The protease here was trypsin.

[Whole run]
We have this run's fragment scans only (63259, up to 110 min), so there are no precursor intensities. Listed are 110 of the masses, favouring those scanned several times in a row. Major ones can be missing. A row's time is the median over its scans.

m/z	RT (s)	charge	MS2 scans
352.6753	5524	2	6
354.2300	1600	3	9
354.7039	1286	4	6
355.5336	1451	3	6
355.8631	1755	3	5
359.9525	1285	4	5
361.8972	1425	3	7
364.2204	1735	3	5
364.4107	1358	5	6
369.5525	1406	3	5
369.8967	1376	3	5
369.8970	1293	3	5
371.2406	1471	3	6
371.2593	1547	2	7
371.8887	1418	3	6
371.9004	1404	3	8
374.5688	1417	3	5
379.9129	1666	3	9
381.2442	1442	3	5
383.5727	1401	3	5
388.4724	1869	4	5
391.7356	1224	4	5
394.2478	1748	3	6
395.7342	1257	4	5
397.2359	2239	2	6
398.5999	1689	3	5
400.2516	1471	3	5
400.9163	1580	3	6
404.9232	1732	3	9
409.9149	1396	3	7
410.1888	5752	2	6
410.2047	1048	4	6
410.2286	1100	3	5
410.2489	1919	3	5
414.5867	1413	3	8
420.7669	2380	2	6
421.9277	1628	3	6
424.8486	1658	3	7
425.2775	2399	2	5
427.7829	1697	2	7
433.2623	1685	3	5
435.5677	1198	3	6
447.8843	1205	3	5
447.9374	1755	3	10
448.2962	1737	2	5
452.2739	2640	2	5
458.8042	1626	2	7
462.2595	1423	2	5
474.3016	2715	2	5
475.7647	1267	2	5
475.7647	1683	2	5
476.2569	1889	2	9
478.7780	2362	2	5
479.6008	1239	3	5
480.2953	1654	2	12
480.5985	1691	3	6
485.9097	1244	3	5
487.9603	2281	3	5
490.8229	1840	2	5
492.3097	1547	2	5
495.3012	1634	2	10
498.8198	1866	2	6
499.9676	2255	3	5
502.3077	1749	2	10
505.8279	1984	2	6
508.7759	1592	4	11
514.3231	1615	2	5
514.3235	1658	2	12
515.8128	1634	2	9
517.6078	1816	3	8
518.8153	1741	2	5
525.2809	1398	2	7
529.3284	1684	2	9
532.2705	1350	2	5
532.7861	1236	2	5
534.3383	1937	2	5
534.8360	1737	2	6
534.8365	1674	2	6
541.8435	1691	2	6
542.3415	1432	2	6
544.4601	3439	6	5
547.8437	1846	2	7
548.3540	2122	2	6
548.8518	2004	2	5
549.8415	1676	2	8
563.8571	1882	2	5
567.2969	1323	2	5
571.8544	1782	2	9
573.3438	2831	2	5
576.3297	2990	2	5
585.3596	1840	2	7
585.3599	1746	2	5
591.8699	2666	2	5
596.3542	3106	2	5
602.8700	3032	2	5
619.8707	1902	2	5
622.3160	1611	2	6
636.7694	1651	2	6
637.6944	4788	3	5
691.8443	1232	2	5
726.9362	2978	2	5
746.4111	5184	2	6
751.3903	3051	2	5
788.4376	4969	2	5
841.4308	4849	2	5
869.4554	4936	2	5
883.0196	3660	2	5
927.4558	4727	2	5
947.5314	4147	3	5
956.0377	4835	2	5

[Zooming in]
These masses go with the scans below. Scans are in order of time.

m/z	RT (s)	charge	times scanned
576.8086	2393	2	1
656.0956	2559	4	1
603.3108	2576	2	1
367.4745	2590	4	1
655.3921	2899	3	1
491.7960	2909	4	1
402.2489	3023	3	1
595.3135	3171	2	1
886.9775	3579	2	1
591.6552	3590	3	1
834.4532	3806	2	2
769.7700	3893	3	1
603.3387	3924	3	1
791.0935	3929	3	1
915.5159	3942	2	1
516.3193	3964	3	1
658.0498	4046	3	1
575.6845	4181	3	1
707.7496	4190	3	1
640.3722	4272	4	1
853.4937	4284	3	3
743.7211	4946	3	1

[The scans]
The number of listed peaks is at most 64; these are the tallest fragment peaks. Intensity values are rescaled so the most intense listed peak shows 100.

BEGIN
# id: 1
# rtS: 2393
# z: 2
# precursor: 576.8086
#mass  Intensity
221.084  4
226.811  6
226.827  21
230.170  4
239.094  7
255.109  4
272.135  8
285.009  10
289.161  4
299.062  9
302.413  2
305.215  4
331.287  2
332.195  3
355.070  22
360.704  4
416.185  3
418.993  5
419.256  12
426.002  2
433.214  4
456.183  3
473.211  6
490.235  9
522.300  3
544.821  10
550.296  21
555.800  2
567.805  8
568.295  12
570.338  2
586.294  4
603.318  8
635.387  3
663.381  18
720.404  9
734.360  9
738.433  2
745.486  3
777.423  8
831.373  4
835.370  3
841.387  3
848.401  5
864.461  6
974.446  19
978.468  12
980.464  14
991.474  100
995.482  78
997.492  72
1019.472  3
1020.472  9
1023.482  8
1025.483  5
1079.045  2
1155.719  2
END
Peptide call: (tmtpro)-NMLGGSNR
Match probability: 99%
Competing matches: none in contention
Peak annotations: {"272.135": "y2-NH3", "289.161": "y2", "305.215": "tag ion", "416.185": "y4-NH3", "419.256": "b1", "433.214": "y4", "473.211": "y5-NH3", "490.235": "y5", "522.300": "a2", "550.296": "b2", "567.805": "parent-H2O(2+)", "568.295": "parent-NH3(2+)", "586.294": "y6-NH3", "603.318": "y6", "635.387": "a3", "663.381": "b3", "720.404": "b4", "734.360": "y7", "777.423": "b5", "864.461": "b6"}

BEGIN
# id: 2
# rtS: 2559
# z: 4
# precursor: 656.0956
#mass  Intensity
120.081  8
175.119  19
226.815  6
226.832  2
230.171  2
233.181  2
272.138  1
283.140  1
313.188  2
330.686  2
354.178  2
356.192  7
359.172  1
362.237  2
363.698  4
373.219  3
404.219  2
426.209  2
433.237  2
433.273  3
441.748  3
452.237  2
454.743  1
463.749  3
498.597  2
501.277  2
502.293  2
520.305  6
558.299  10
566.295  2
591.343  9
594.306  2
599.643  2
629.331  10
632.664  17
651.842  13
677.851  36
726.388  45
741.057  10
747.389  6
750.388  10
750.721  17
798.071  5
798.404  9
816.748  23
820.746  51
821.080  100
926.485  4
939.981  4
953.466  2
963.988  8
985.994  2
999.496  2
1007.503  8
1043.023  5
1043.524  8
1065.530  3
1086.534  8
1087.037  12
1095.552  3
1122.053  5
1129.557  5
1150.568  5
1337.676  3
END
Peptide call: (tmtpro)-GASASFTGQRPGGFNRPAGGAPTR
Match probability: 99%
Competing matches: none in contention
Peak annotations: {"120.081": "Imm-F", "175.119": "y1", "283.140": "internal PAGG", "354.178": "internal PAGGA", "356.192": "y3-NH3", "359.172": "internal PGGF", "362.237": "b1", "363.698": "y8(2+)", "373.219": "y3", "433.237": "y9-NH3(2+)", "433.273": "b2", "441.748": "y9(2+)", "452.237": "y14(3+)", "501.277": "y5", "502.293": "b3-H2O", "520.305": "b3", "558.299": "y6", "591.343": "b4", "599.643": "y18(3+)", "629.331": "y7", "632.664": "b16(3+)", "651.842": "parent-NH3(4+)", "677.851": "y14(2+)", "726.388": "y8", "747.389": "y15-NH3(2+)", "750.388": "b21(3+)", "750.721": "b21(3+)+i", "926.485": "b7", "939.981": "b16-NH3(2+)", "963.988": "y19-NH3(2+)", "1007.503": "y20-NH3(2+)", "1043.023": "y21-NH3(2+)", "1043.524": "y21-NH3(2+)+i", "1086.534": "y22-NH3(2+)", "1087.037": "y22-NH3(2+)+i", "1122.053": "y23-NH3(2+)", "1337.676": "y14-NH3"}

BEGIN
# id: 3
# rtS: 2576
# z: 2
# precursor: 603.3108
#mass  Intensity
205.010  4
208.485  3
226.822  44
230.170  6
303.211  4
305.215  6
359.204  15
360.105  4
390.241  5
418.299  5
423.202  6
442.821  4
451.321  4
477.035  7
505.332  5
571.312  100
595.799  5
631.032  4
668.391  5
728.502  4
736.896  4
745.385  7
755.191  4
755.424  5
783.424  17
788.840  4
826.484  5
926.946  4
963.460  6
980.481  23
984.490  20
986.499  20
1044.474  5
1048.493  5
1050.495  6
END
Peptide call: (tmtpro)-LSYDM(ox)TR
Match probability: 90%
Competing matches: none in contention
Peak annotations: {"305.215": "tag ion", "359.204": "y3-CH4SO", "418.299": "b1", "423.202": "y3", "505.332": "b2", "571.312": "parent-CH4SO(2+)", "668.391": "b3", "755.424": "a4", "783.424": "b4"}

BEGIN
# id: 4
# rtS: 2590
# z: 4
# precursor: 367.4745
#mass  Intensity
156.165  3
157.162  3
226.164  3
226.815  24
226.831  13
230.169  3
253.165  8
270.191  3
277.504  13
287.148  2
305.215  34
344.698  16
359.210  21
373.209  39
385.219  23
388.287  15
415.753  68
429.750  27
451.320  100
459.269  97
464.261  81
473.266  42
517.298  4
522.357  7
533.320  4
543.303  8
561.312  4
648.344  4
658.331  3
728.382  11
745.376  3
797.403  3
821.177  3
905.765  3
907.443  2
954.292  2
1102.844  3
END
Peptide call: IRDFRGLSAK(tmtpro)
Match probability: 99%
Competing matches: none in contention
Peak annotations: {"226.164": "y1(2+)", "253.165": "b2-NH3", "270.191": "b2", "305.215": "tag ion", "344.698": "b5(2+)", "373.209": "b6(2+)", "385.219": "b3", "429.750": "b7(2+)", "451.320": "y1", "464.261": "b8-H2O(2+)", "473.266": "b8(2+)", "522.357": "y2", "533.320": "y7-NH3(2+)", "728.382": "b6-NH3"}

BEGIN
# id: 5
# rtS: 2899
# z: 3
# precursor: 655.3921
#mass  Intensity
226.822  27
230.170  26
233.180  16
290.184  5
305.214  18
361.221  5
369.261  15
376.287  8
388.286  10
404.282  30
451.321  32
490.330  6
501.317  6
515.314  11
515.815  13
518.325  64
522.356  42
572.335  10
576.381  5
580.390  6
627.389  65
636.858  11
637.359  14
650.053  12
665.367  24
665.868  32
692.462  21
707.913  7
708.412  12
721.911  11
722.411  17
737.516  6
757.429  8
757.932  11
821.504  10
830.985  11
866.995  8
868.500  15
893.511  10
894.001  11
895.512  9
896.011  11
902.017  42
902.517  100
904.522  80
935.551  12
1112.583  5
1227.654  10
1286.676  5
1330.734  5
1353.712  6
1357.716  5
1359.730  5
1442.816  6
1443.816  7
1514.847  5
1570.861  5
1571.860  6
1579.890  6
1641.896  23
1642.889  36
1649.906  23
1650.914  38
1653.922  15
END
Peptide call: (tmtpro)-K(tmtpro)YENEGIAK(tmtpro)
Match probability: 99%
Competing matches: none in contention
Peak annotations: {"305.214": "tag ion", "369.261": "b1(2+)", "451.321": "y1", "515.314": "b3(2+)", "515.815": "b3(2+)+i", "522.356": "y2", "572.335": "b4(2+)", "636.858": "b5(2+)", "637.359": "b5(2+)+i", "665.367": "b6(2+)", "665.868": "b6(2+)+i", "692.462": "y4", "721.911": "b7(2+)", "722.411": "b7(2+)+i", "737.516": "b1", "757.429": "b8(2+)", "757.932": "b8(2+)+i", "821.504": "y5", "935.551": "y6", "1227.654": "y8", "1442.816": "b7", "1443.816": "b7+i"}

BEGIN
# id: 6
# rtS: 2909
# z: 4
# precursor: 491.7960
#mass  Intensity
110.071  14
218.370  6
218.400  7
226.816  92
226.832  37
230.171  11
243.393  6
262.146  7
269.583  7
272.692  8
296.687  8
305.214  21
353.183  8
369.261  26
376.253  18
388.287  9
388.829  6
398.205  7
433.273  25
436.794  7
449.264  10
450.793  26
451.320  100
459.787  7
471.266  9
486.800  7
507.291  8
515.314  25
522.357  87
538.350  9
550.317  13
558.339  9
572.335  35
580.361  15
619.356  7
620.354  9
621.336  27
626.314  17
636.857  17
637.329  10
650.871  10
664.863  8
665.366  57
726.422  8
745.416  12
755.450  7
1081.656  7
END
The same neutral mass as scan 5, at another charge and at about the same time. Recurring here: that scan's b1(2+), b3(2+), b4(2+), b5(2+), b6(2+), y1 and y2.
Peptide call: (tmtpro)-K(tmtpro)YENEGIAK(tmtpro)
Match probability: 99%
Competing matches: none in contention
Peak annotations: {"305.214": "tag ion", "369.261": "b1(2+)", "450.793": "b2(2+)", "451.320": "y1", "515.314": "b3(2+)", "522.357": "y2", "572.335": "b4(2+)", "636.857": "b5(2+)", "665.366": "b6(2+)"}

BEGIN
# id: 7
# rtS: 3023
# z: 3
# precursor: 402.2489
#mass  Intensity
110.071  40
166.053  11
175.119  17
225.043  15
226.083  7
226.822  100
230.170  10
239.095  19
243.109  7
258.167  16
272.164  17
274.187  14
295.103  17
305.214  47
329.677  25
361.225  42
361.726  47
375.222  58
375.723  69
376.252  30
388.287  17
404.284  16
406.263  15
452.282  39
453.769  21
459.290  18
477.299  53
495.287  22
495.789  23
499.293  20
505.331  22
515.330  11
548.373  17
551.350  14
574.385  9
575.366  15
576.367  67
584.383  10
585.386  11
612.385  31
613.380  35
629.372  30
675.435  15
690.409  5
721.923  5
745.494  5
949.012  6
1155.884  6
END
Peptide call: (tmtpro)-ATVNQLVR
Match probability: 99%
Competing matches: none in contention
Peak annotations: {"175.119": "y1", "258.167": "y4(2+)", "274.187": "y2", "305.214": "tag ion", "376.252": "b1", "459.290": "b2-H2O", "477.299": "b2", "515.330": "y4", "548.373": "a3", "576.367": "b3", "629.372": "y5", "690.409": "b4"}

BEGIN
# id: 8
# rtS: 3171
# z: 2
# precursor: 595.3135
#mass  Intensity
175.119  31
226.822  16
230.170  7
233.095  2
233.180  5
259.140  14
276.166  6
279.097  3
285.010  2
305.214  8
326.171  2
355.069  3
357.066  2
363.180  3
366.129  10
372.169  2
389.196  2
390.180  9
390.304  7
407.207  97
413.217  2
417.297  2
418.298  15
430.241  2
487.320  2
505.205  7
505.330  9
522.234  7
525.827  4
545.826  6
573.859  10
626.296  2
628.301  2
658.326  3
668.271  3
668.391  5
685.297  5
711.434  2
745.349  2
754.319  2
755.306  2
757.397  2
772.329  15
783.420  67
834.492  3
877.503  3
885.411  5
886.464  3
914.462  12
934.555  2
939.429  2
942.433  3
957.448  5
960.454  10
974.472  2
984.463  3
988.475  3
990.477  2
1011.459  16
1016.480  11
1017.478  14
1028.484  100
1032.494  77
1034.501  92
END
Compared with scan 3, this peptide measures about 15.99 Da lighter. Recurring here: that scan's b1, b2, b3 and b4. Moved by the same mass: that scan's y3 to 407.207.
Peptide call: (tmtpro)-LSYDMTR
Match probability: 99%
Competing matches: none in contention
Peak annotations: {"175.119": "y1", "233.095": "internal MT", "259.140": "y2-NH3", "276.166": "y2", "279.097": "internal YD", "305.214": "tag ion", "366.129": "internal SYD", "389.196": "y3-H2O", "390.180": "y3-NH3", "390.304": "a1", "407.207": "y3", "418.298": "b1", "487.320": "b2-H2O", "505.205": "y4-NH3", "505.330": "b2", "522.234": "y4", "668.271": "y5-NH3", "668.391": "b3", "685.297": "y5", "754.319": "y6-H2O", "755.306": "y6-NH3", "772.329": "y6", "783.420": "b4", "886.464": "a5", "914.462": "b5"}

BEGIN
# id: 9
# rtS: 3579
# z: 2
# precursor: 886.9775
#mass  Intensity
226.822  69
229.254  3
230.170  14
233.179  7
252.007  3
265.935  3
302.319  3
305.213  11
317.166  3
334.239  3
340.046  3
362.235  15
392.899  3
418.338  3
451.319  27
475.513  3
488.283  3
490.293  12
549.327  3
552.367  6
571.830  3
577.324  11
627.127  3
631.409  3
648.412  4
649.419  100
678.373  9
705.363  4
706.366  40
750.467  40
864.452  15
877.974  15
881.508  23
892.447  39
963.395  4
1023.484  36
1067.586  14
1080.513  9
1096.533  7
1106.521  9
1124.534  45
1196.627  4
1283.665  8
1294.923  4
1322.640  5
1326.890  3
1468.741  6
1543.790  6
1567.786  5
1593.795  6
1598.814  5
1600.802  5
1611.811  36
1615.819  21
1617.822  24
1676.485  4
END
Peptide call: (tmtpro)-GQSEWMTPTK(tmtpro)
Match probability: 99%
Competing matches: none in contention
Peak annotations: {"305.213": "tag ion", "334.239": "a1", "362.235": "b1", "451.319": "y1", "490.293": "b2", "549.327": "a3", "552.367": "y2", "577.324": "b3", "631.409": "y3-H2O", "649.419": "y3", "678.373": "a4", "706.366": "b4", "750.467": "y4", "864.452": "a5", "877.974": "parent-H2O(2+)", "881.508": "y5", "892.447": "b5", "1023.484": "b6", "1067.586": "y6", "1096.533": "a7", "1106.521": "b7-H2O", "1124.534": "b7", "1196.627": "y7", "1283.665": "y8", "1322.640": "b9"}

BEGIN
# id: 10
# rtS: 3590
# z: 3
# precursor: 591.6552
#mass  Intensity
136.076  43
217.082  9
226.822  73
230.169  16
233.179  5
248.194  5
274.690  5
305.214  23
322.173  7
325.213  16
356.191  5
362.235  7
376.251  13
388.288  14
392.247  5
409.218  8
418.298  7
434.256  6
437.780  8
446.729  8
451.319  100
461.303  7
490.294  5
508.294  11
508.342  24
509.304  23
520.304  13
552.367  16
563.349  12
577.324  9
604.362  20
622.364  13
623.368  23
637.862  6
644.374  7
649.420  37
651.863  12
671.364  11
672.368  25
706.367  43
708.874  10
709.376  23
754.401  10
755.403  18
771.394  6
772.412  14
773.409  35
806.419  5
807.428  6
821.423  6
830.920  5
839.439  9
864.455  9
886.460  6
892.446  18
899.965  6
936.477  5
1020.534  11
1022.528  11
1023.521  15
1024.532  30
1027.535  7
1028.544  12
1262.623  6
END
Same neutral mass as scan 9, at another charge and at about the same time. Shared peaks include scan 9's b1, b2, b3, b4, b5, y1, y2 and y3.
Peptide call: (tmtpro)-GQSEWMTPTK(tmtpro)
Match probability: 99%
Competing matches: none in contention
Peak annotations: {"305.214": "tag ion", "325.213": "y3(2+)", "362.235": "b1", "451.319": "y1", "490.294": "b2", "552.367": "y2", "577.324": "b3", "649.420": "y3", "706.367": "b4", "864.455": "a5", "892.446": "b5"}
Looks chimeric with: (tmtpro)-GFYTYSEDGK(tmtpro) [z=3] - y2 508.342, b2 509.304, y3 623.368, b3 672.368, b4 773.409, y5 839.439, b5 936.477

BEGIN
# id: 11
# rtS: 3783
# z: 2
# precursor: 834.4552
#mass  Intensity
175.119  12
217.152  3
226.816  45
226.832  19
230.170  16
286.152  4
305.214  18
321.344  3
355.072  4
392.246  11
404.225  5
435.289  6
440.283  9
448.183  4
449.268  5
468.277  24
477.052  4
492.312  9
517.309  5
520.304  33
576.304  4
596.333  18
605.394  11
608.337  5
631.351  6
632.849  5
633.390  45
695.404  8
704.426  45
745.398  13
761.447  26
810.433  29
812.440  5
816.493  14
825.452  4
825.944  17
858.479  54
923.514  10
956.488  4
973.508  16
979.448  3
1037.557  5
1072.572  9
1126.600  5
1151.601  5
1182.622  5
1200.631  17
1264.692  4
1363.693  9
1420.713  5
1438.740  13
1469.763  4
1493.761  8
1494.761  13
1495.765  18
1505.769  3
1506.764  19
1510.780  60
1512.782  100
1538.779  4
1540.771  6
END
Peptide call: (tmtpro)-YQVDINNLTQR
Match probability: 99%
Competing matches: none in contention
Peak annotations: {"175.119": "y1", "286.152": "y2-NH3", "305.214": "tag ion", "404.225": "y3", "440.283": "a1", "468.277": "b1", "517.309": "y4", "596.333": "b2", "631.351": "y5", "695.404": "b3", "745.398": "y6", "810.433": "b4", "825.452": "parent-H2O(2+)", "825.944": "parent-NH3(2+)", "858.479": "y7", "923.514": "b5", "973.508": "y8", "1037.557": "b6", "1072.572": "y9", "1151.601": "b7", "1182.622": "y10-H2O", "1200.631": "y10", "1264.692": "b8"}

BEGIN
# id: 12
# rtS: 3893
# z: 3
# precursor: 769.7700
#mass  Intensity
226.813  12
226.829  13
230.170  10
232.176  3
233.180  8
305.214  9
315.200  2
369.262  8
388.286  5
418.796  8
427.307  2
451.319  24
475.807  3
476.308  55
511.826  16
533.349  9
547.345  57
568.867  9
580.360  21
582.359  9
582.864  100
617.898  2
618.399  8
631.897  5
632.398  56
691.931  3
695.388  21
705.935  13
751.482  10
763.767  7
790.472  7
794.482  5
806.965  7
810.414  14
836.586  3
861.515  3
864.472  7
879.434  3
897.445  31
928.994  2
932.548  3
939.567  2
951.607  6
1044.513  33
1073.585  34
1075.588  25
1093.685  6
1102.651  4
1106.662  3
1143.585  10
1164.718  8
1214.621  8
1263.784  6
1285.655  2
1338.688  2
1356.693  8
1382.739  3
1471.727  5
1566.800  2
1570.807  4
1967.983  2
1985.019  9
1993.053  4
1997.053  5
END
Peptide call: (tmtpro)-K(tmtpro)VDAAAVFSDDEK(tmtpro)
Match probability: 99%
Competing matches: none in contention
Peak annotations: {"305.214": "tag ion", "369.262": "b1(2+)", "418.796": "b2(2+)", "451.319": "y1", "476.308": "b3(2+)", "511.826": "b4(2+)", "547.345": "b5(2+)", "580.360": "y2", "582.864": "b6(2+)", "632.398": "b7(2+)", "695.388": "y3", "705.935": "b8(2+)", "763.767": "parent-H2O(3+)", "806.965": "b10(2+)", "810.414": "y4", "836.586": "b2", "864.472": "b11(2+)", "879.434": "y5-H2O", "897.445": "y5", "928.994": "b12(2+)", "951.607": "b3", "1044.513": "y6", "1093.685": "b5", "1143.585": "y7", "1164.718": "b6", "1214.621": "y8", "1263.784": "b7", "1285.655": "y9", "1338.688": "y10-H2O", "1356.693": "y10", "1471.727": "y11"}

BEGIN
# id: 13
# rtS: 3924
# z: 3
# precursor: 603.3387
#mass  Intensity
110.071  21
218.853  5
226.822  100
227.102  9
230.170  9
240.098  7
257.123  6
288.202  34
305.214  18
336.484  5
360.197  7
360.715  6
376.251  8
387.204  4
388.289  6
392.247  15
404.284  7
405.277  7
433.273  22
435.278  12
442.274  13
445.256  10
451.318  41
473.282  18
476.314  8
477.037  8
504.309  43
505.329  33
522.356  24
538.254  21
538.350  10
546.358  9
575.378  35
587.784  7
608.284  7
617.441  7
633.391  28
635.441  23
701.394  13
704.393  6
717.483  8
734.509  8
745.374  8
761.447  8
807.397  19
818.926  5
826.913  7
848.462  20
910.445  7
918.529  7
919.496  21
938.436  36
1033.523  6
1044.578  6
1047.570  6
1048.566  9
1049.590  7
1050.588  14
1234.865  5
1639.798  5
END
Peptide call: (tmtpro)-SLQQQAFVEIGQR
Match probability: 99%
Competing matches: none in contention
Peak annotations: {"305.214": "tag ion", "360.197": "y3", "392.247": "b1", "473.282": "y4", "505.329": "b2", "633.391": "b3", "701.394": "y6", "761.447": "b4", "848.462": "y7", "919.496": "y8", "1047.570": "y9"}

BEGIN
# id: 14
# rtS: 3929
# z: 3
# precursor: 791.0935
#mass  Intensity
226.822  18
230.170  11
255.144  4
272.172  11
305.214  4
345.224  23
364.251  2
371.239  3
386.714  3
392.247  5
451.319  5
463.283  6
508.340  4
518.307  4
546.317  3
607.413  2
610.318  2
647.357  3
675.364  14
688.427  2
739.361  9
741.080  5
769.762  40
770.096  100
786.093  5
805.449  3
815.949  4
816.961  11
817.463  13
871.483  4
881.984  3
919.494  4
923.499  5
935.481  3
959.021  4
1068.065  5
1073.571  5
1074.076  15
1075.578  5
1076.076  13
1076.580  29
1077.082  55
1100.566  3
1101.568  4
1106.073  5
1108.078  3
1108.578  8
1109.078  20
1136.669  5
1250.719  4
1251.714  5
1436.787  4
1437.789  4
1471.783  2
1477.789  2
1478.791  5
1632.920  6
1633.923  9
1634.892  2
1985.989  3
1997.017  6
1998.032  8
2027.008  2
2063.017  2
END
Peptide call: (tmtpro)-SAM(ox)EPVWNGK(tmtpro)EFVPR
Match probability: 90%
Competing matches: none in contention
Peak annotations: {"255.144": "y2-NH3", "272.172": "y2", "305.214": "tag ion", "364.251": "a1", "371.239": "y3", "392.247": "b1", "463.283": "b2", "518.307": "y4", "546.317": "b3-CH4SO", "610.318": "b3", "647.357": "y5", "675.364": "b4-CH4SO", "739.361": "b4", "769.762": "parent-CH4SO(3+)", "770.096": "parent-CH4SO(3+)+i", "816.961": "y11(2+)", "817.463": "y11(2+)+i", "871.483": "b6-CH4SO", "935.481": "b6", "1136.669": "y7", "1250.719": "y8", "1251.714": "y8+i", "1436.787": "y9", "1437.789": "y9+i", "1632.920": "y11", "1633.923": "y11+i"}

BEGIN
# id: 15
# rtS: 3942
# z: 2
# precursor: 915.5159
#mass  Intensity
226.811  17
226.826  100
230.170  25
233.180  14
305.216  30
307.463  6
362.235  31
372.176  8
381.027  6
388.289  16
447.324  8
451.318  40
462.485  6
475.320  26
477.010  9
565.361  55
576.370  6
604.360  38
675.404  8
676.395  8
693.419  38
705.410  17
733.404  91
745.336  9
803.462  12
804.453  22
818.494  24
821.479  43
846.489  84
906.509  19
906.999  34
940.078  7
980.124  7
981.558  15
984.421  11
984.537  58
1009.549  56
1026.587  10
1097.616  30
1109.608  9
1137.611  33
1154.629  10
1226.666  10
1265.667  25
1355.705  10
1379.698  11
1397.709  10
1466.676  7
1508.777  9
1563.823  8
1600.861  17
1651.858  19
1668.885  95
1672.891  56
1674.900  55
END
Peptide call: (tmtpro)-GLEELYQQNK(tmtpro)
Match probability: 99%
Competing matches: none in contention
Peak annotations: {"305.216": "tag ion", "362.235": "b1", "372.176": "internal LEE", "447.324": "a2", "451.318": "y1", "475.320": "b2", "565.361": "y2", "576.370": "a3", "604.360": "b3", "675.404": "y3-H2O", "676.395": "y3-NH3", "693.419": "y3", "705.410": "a4", "733.404": "b4", "803.462": "y4-H2O", "804.453": "y4-NH3", "818.494": "a5", "821.479": "y4", "846.489": "b5", "906.509": "parent-H2O(2+)", "906.999": "parent-NH3(2+)", "981.558": "a6", "984.537": "y5", "1009.549": "b6", "1097.616": "y6", "1109.608": "a7", "1137.611": "b7", "1226.666": "y7", "1265.667": "b8", "1355.705": "y8", "1379.698": "b9"}

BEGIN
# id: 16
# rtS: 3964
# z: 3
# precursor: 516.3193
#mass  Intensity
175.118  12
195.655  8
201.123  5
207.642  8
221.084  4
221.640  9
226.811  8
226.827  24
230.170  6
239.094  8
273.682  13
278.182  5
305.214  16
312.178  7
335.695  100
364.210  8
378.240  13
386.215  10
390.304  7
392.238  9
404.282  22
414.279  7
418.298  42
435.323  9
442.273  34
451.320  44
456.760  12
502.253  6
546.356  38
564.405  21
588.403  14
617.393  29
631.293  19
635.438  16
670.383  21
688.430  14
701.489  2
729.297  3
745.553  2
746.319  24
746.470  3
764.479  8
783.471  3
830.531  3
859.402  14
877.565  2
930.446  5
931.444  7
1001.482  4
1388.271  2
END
Peptide call: (tmtpro)-HLDIEALK(tmtpro)
Match probability: 99%
Competing matches: none in contention
Peak annotations: {"221.640": "b1(2+)", "278.182": "b2(2+)", "305.214": "tag ion", "335.695": "b3(2+)", "392.238": "b4(2+)", "414.279": "a1", "442.273": "b1", "451.320": "y1", "456.760": "b5(2+)", "564.405": "y2", "635.438": "y3", "670.383": "b3", "746.470": "y4-H2O", "764.479": "y4", "783.471": "b4", "877.565": "y5"}

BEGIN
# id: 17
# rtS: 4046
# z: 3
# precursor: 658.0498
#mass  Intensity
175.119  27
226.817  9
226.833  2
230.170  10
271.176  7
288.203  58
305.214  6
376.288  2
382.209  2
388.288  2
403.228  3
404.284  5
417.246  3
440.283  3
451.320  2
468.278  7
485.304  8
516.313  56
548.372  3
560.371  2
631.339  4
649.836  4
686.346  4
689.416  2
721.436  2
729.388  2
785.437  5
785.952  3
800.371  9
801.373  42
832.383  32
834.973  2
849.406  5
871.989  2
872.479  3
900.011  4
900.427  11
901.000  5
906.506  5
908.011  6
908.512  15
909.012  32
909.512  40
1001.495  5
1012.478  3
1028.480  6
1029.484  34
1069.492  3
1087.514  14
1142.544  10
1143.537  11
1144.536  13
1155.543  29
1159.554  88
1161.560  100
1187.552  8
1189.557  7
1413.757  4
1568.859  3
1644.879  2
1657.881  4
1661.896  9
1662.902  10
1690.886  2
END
Peptide call: (tmtpro)-VGVETFK(tmtpro)AEVER
Match probability: 90%
Competing matches: none in contention
Peak annotations: {"175.119": "y1", "305.214": "tag ion", "376.288": "a1", "403.228": "y3", "404.284": "b1", "560.371": "b3", "689.416": "b4", "1568.859": "y11"}

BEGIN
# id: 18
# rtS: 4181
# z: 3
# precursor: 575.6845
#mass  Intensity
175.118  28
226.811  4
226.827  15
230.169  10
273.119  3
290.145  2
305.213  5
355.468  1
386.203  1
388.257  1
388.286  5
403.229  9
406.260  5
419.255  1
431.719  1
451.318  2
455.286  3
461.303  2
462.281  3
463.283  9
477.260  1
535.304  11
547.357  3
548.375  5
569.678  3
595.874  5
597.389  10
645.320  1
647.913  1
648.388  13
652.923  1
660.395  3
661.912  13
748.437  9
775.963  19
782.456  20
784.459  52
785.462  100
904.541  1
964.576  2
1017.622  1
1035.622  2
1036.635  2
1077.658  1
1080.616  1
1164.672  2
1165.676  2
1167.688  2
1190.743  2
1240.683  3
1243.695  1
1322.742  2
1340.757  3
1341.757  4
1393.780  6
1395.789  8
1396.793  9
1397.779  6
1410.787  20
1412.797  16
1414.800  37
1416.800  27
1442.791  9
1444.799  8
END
Peptide call: (tmtpro)-TELLK(tmtpro)ELDR
Match probability: 99%
Competing matches: none in contention
Peak annotations: {"175.118": "y1", "273.119": "y2-NH3", "290.145": "y2", "305.213": "tag ion", "386.203": "y3-NH3", "403.229": "y3", "406.260": "b1", "535.304": "b2", "569.678": "parent-H2O(3+)", "595.874": "y7(2+)", "597.389": "b5(2+)", "648.388": "b3", "660.395": "y8(2+)", "661.912": "b6(2+)", "775.963": "b8(2+)", "964.576": "y5", "1077.658": "y6", "1190.743": "y7"}

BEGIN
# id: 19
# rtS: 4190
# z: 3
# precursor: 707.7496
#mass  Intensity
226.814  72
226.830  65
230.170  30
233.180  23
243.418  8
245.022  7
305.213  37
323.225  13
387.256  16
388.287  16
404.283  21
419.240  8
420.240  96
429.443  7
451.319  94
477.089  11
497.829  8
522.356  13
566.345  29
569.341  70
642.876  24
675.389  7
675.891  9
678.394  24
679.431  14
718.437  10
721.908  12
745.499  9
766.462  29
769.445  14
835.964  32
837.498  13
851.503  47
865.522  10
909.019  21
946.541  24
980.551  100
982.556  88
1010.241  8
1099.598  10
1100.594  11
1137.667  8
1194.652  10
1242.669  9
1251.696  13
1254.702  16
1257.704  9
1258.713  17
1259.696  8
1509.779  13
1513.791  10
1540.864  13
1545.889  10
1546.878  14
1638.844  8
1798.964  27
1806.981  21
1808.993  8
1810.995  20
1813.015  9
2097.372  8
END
Peptide call: (tmtpro)-N(deam)GK(tmtpro)IDFASLDK(tmtpro)
Match probability: 99%
Competing matches: none in contention
Peak annotations: {"305.213": "tag ion", "420.240": "b1", "451.319": "y1", "566.345": "y2", "569.341": "b5(2+)", "642.876": "b6(2+)", "678.394": "b7(2+)", "679.431": "y3", "718.437": "internal GK(tmtpro)ID", "721.908": "b8(2+)", "766.462": "y4", "769.445": "b9-H2O(2+)", "835.964": "b10(2+)", "837.498": "y5", "851.503": "y10(2+)", "1099.598": "y7", "1100.594": "y7+i", "1137.667": "b5"}

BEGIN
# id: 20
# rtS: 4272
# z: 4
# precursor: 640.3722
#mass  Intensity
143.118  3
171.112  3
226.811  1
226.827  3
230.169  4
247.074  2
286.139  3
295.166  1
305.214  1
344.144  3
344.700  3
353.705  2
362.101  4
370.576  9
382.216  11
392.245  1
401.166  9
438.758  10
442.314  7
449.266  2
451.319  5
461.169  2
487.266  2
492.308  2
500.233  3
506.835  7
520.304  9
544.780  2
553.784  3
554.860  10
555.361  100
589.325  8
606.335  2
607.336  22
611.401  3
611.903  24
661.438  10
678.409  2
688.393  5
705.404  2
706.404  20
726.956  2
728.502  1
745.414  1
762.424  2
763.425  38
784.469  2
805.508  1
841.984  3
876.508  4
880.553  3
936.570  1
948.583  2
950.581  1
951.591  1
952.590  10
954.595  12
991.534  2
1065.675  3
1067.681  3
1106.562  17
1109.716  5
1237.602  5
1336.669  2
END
Peptide call: (tmtpro)-SGASVGIDDMVIPEK(tmtpro)K(tmtpro)
Match probability: 99%
Competing matches: none in contention
Peak annotations: {"143.118": "internal GI-CO", "171.112": "internal GI", "247.074": "internal DM", "286.139": "internal GID", "305.214": "tag ion", "344.144": "internal IDD", "362.101": "internal DDM", "370.576": "y4(3+)", "392.245": "b1", "401.166": "internal GIDD", "442.314": "y2(2+)", "449.266": "b2", "451.319": "y1", "461.169": "internal DDMV", "492.308": "a3", "506.835": "y3(2+)", "520.304": "b3", "555.361": "y4(2+)", "589.325": "b4-H2O", "607.336": "b4", "611.903": "y5(2+)", "661.438": "y6(2+)", "678.409": "a5", "688.393": "b5-H2O", "706.404": "b5", "726.956": "y7(2+)", "745.414": "b6-H2O", "763.425": "b6", "784.469": "y8(2+)", "841.984": "y9(2+)", "876.508": "b7", "991.534": "b8", "1106.562": "b9", "1109.716": "y4", "1237.602": "b10", "1336.669": "b11"}

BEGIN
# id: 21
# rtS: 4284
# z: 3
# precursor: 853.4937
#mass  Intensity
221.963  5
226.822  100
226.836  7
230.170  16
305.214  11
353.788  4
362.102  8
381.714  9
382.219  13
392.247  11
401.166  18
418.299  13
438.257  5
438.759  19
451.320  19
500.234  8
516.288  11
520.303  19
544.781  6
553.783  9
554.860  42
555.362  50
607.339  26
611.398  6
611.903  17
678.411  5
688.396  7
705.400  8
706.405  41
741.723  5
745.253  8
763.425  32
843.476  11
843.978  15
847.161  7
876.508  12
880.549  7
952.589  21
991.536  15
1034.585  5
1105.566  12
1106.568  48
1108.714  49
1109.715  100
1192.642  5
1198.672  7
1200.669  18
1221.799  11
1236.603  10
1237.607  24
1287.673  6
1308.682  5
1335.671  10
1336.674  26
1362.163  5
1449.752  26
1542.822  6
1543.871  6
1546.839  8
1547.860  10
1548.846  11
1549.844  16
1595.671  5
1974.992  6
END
Same neutral mass as scan 20, at another charge and at about the same time. Shared peaks include scan 20's b8, b9, b10, b11, y1, y4, y4(2+) and y5(2+).
Peptide call: (tmtpro)-SGASVGIDDMVIPEK(tmtpro)K(tmtpro)
Match probability: 99%
Competing matches: none in contention
Peak annotations: {"305.214": "tag ion", "362.102": "internal DDM", "392.247": "b1", "401.166": "internal GIDD", "451.320": "y1", "520.303": "b3", "555.362": "y4(2+)", "607.339": "b4", "611.903": "y5(2+)", "678.411": "a5", "688.396": "b5-H2O", "706.405": "b5", "763.425": "b6", "876.508": "b7", "991.536": "b8", "1106.568": "b9", "1109.715": "y4", "1237.607": "b10", "1308.682": "a11", "1336.674": "b11", "1449.752": "b12"}

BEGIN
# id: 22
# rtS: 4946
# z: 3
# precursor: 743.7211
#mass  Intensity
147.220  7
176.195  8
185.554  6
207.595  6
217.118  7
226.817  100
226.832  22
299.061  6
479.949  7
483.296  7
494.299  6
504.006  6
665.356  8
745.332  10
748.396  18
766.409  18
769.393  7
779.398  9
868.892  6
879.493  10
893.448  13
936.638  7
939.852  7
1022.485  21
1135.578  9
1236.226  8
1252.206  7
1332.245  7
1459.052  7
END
Peptide call: (tmtpro)-MTQTLSQLENSGAFIER
Match probability: 90%
Competing matches: none in contention
Peak annotations: {"665.356": "b3", "748.396": "b4-H2O", "766.409": "b4", "779.398": "y7", "879.493": "b5", "893.448": "y8", "1022.485": "y9", "1135.578": "y10"}

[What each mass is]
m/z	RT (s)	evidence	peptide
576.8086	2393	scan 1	(tmtpro)-NMLGGSNR
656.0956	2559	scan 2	(tmtpro)-GASASFTGQRPGGFNRPAGGAPTR
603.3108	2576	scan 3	(tmtpro)-LSYDM(ox)TR
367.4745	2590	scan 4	IRDFRGLSAK(tmtpro)
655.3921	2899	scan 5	(tmtpro)-K(tmtpro)YENEGIAK(tmtpro)
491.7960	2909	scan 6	(tmtpro)-K(tmtpro)YENEGIAK(tmtpro)
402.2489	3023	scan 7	(tmtpro)-ATVNQLVR
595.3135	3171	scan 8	(tmtpro)-LSYDMTR
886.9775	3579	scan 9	(tmtpro)-GQSEWMTPTK(tmtpro)
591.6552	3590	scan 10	(tmtpro)-GQSEWMTPTK(tmtpro)
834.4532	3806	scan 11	(tmtpro)-YQVDINNLTQR
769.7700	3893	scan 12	(tmtpro)-K(tmtpro)VDAAAVFSDDEK(tmtpro)
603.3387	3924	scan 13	(tmtpro)-SLQQQAFVEIGQR
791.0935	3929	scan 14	(tmtpro)-SAM(ox)EPVWNGK(tmtpro)EFVPR
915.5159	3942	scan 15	(tmtpro)-GLEELYQQNK(tmtpro)
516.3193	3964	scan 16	(tmtpro)-HLDIEALK(tmtpro)
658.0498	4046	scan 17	(tmtpro)-VGVETFK(tmtpro)AEVER
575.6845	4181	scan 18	(tmtpro)-TELLK(tmtpro)ELDR
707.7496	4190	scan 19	(tmtpro)-N(deam)GK(tmtpro)IDFASLDK(tmtpro)
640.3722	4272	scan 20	(tmtpro)-SGASVGIDDMVIPEK(tmtpro)K(tmtpro)
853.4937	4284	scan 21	(tmtpro)-SGASVGIDDMVIPEK(tmtpro)K(tmtpro)
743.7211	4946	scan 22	(tmtpro)-MTQTLSQLENSGAFIER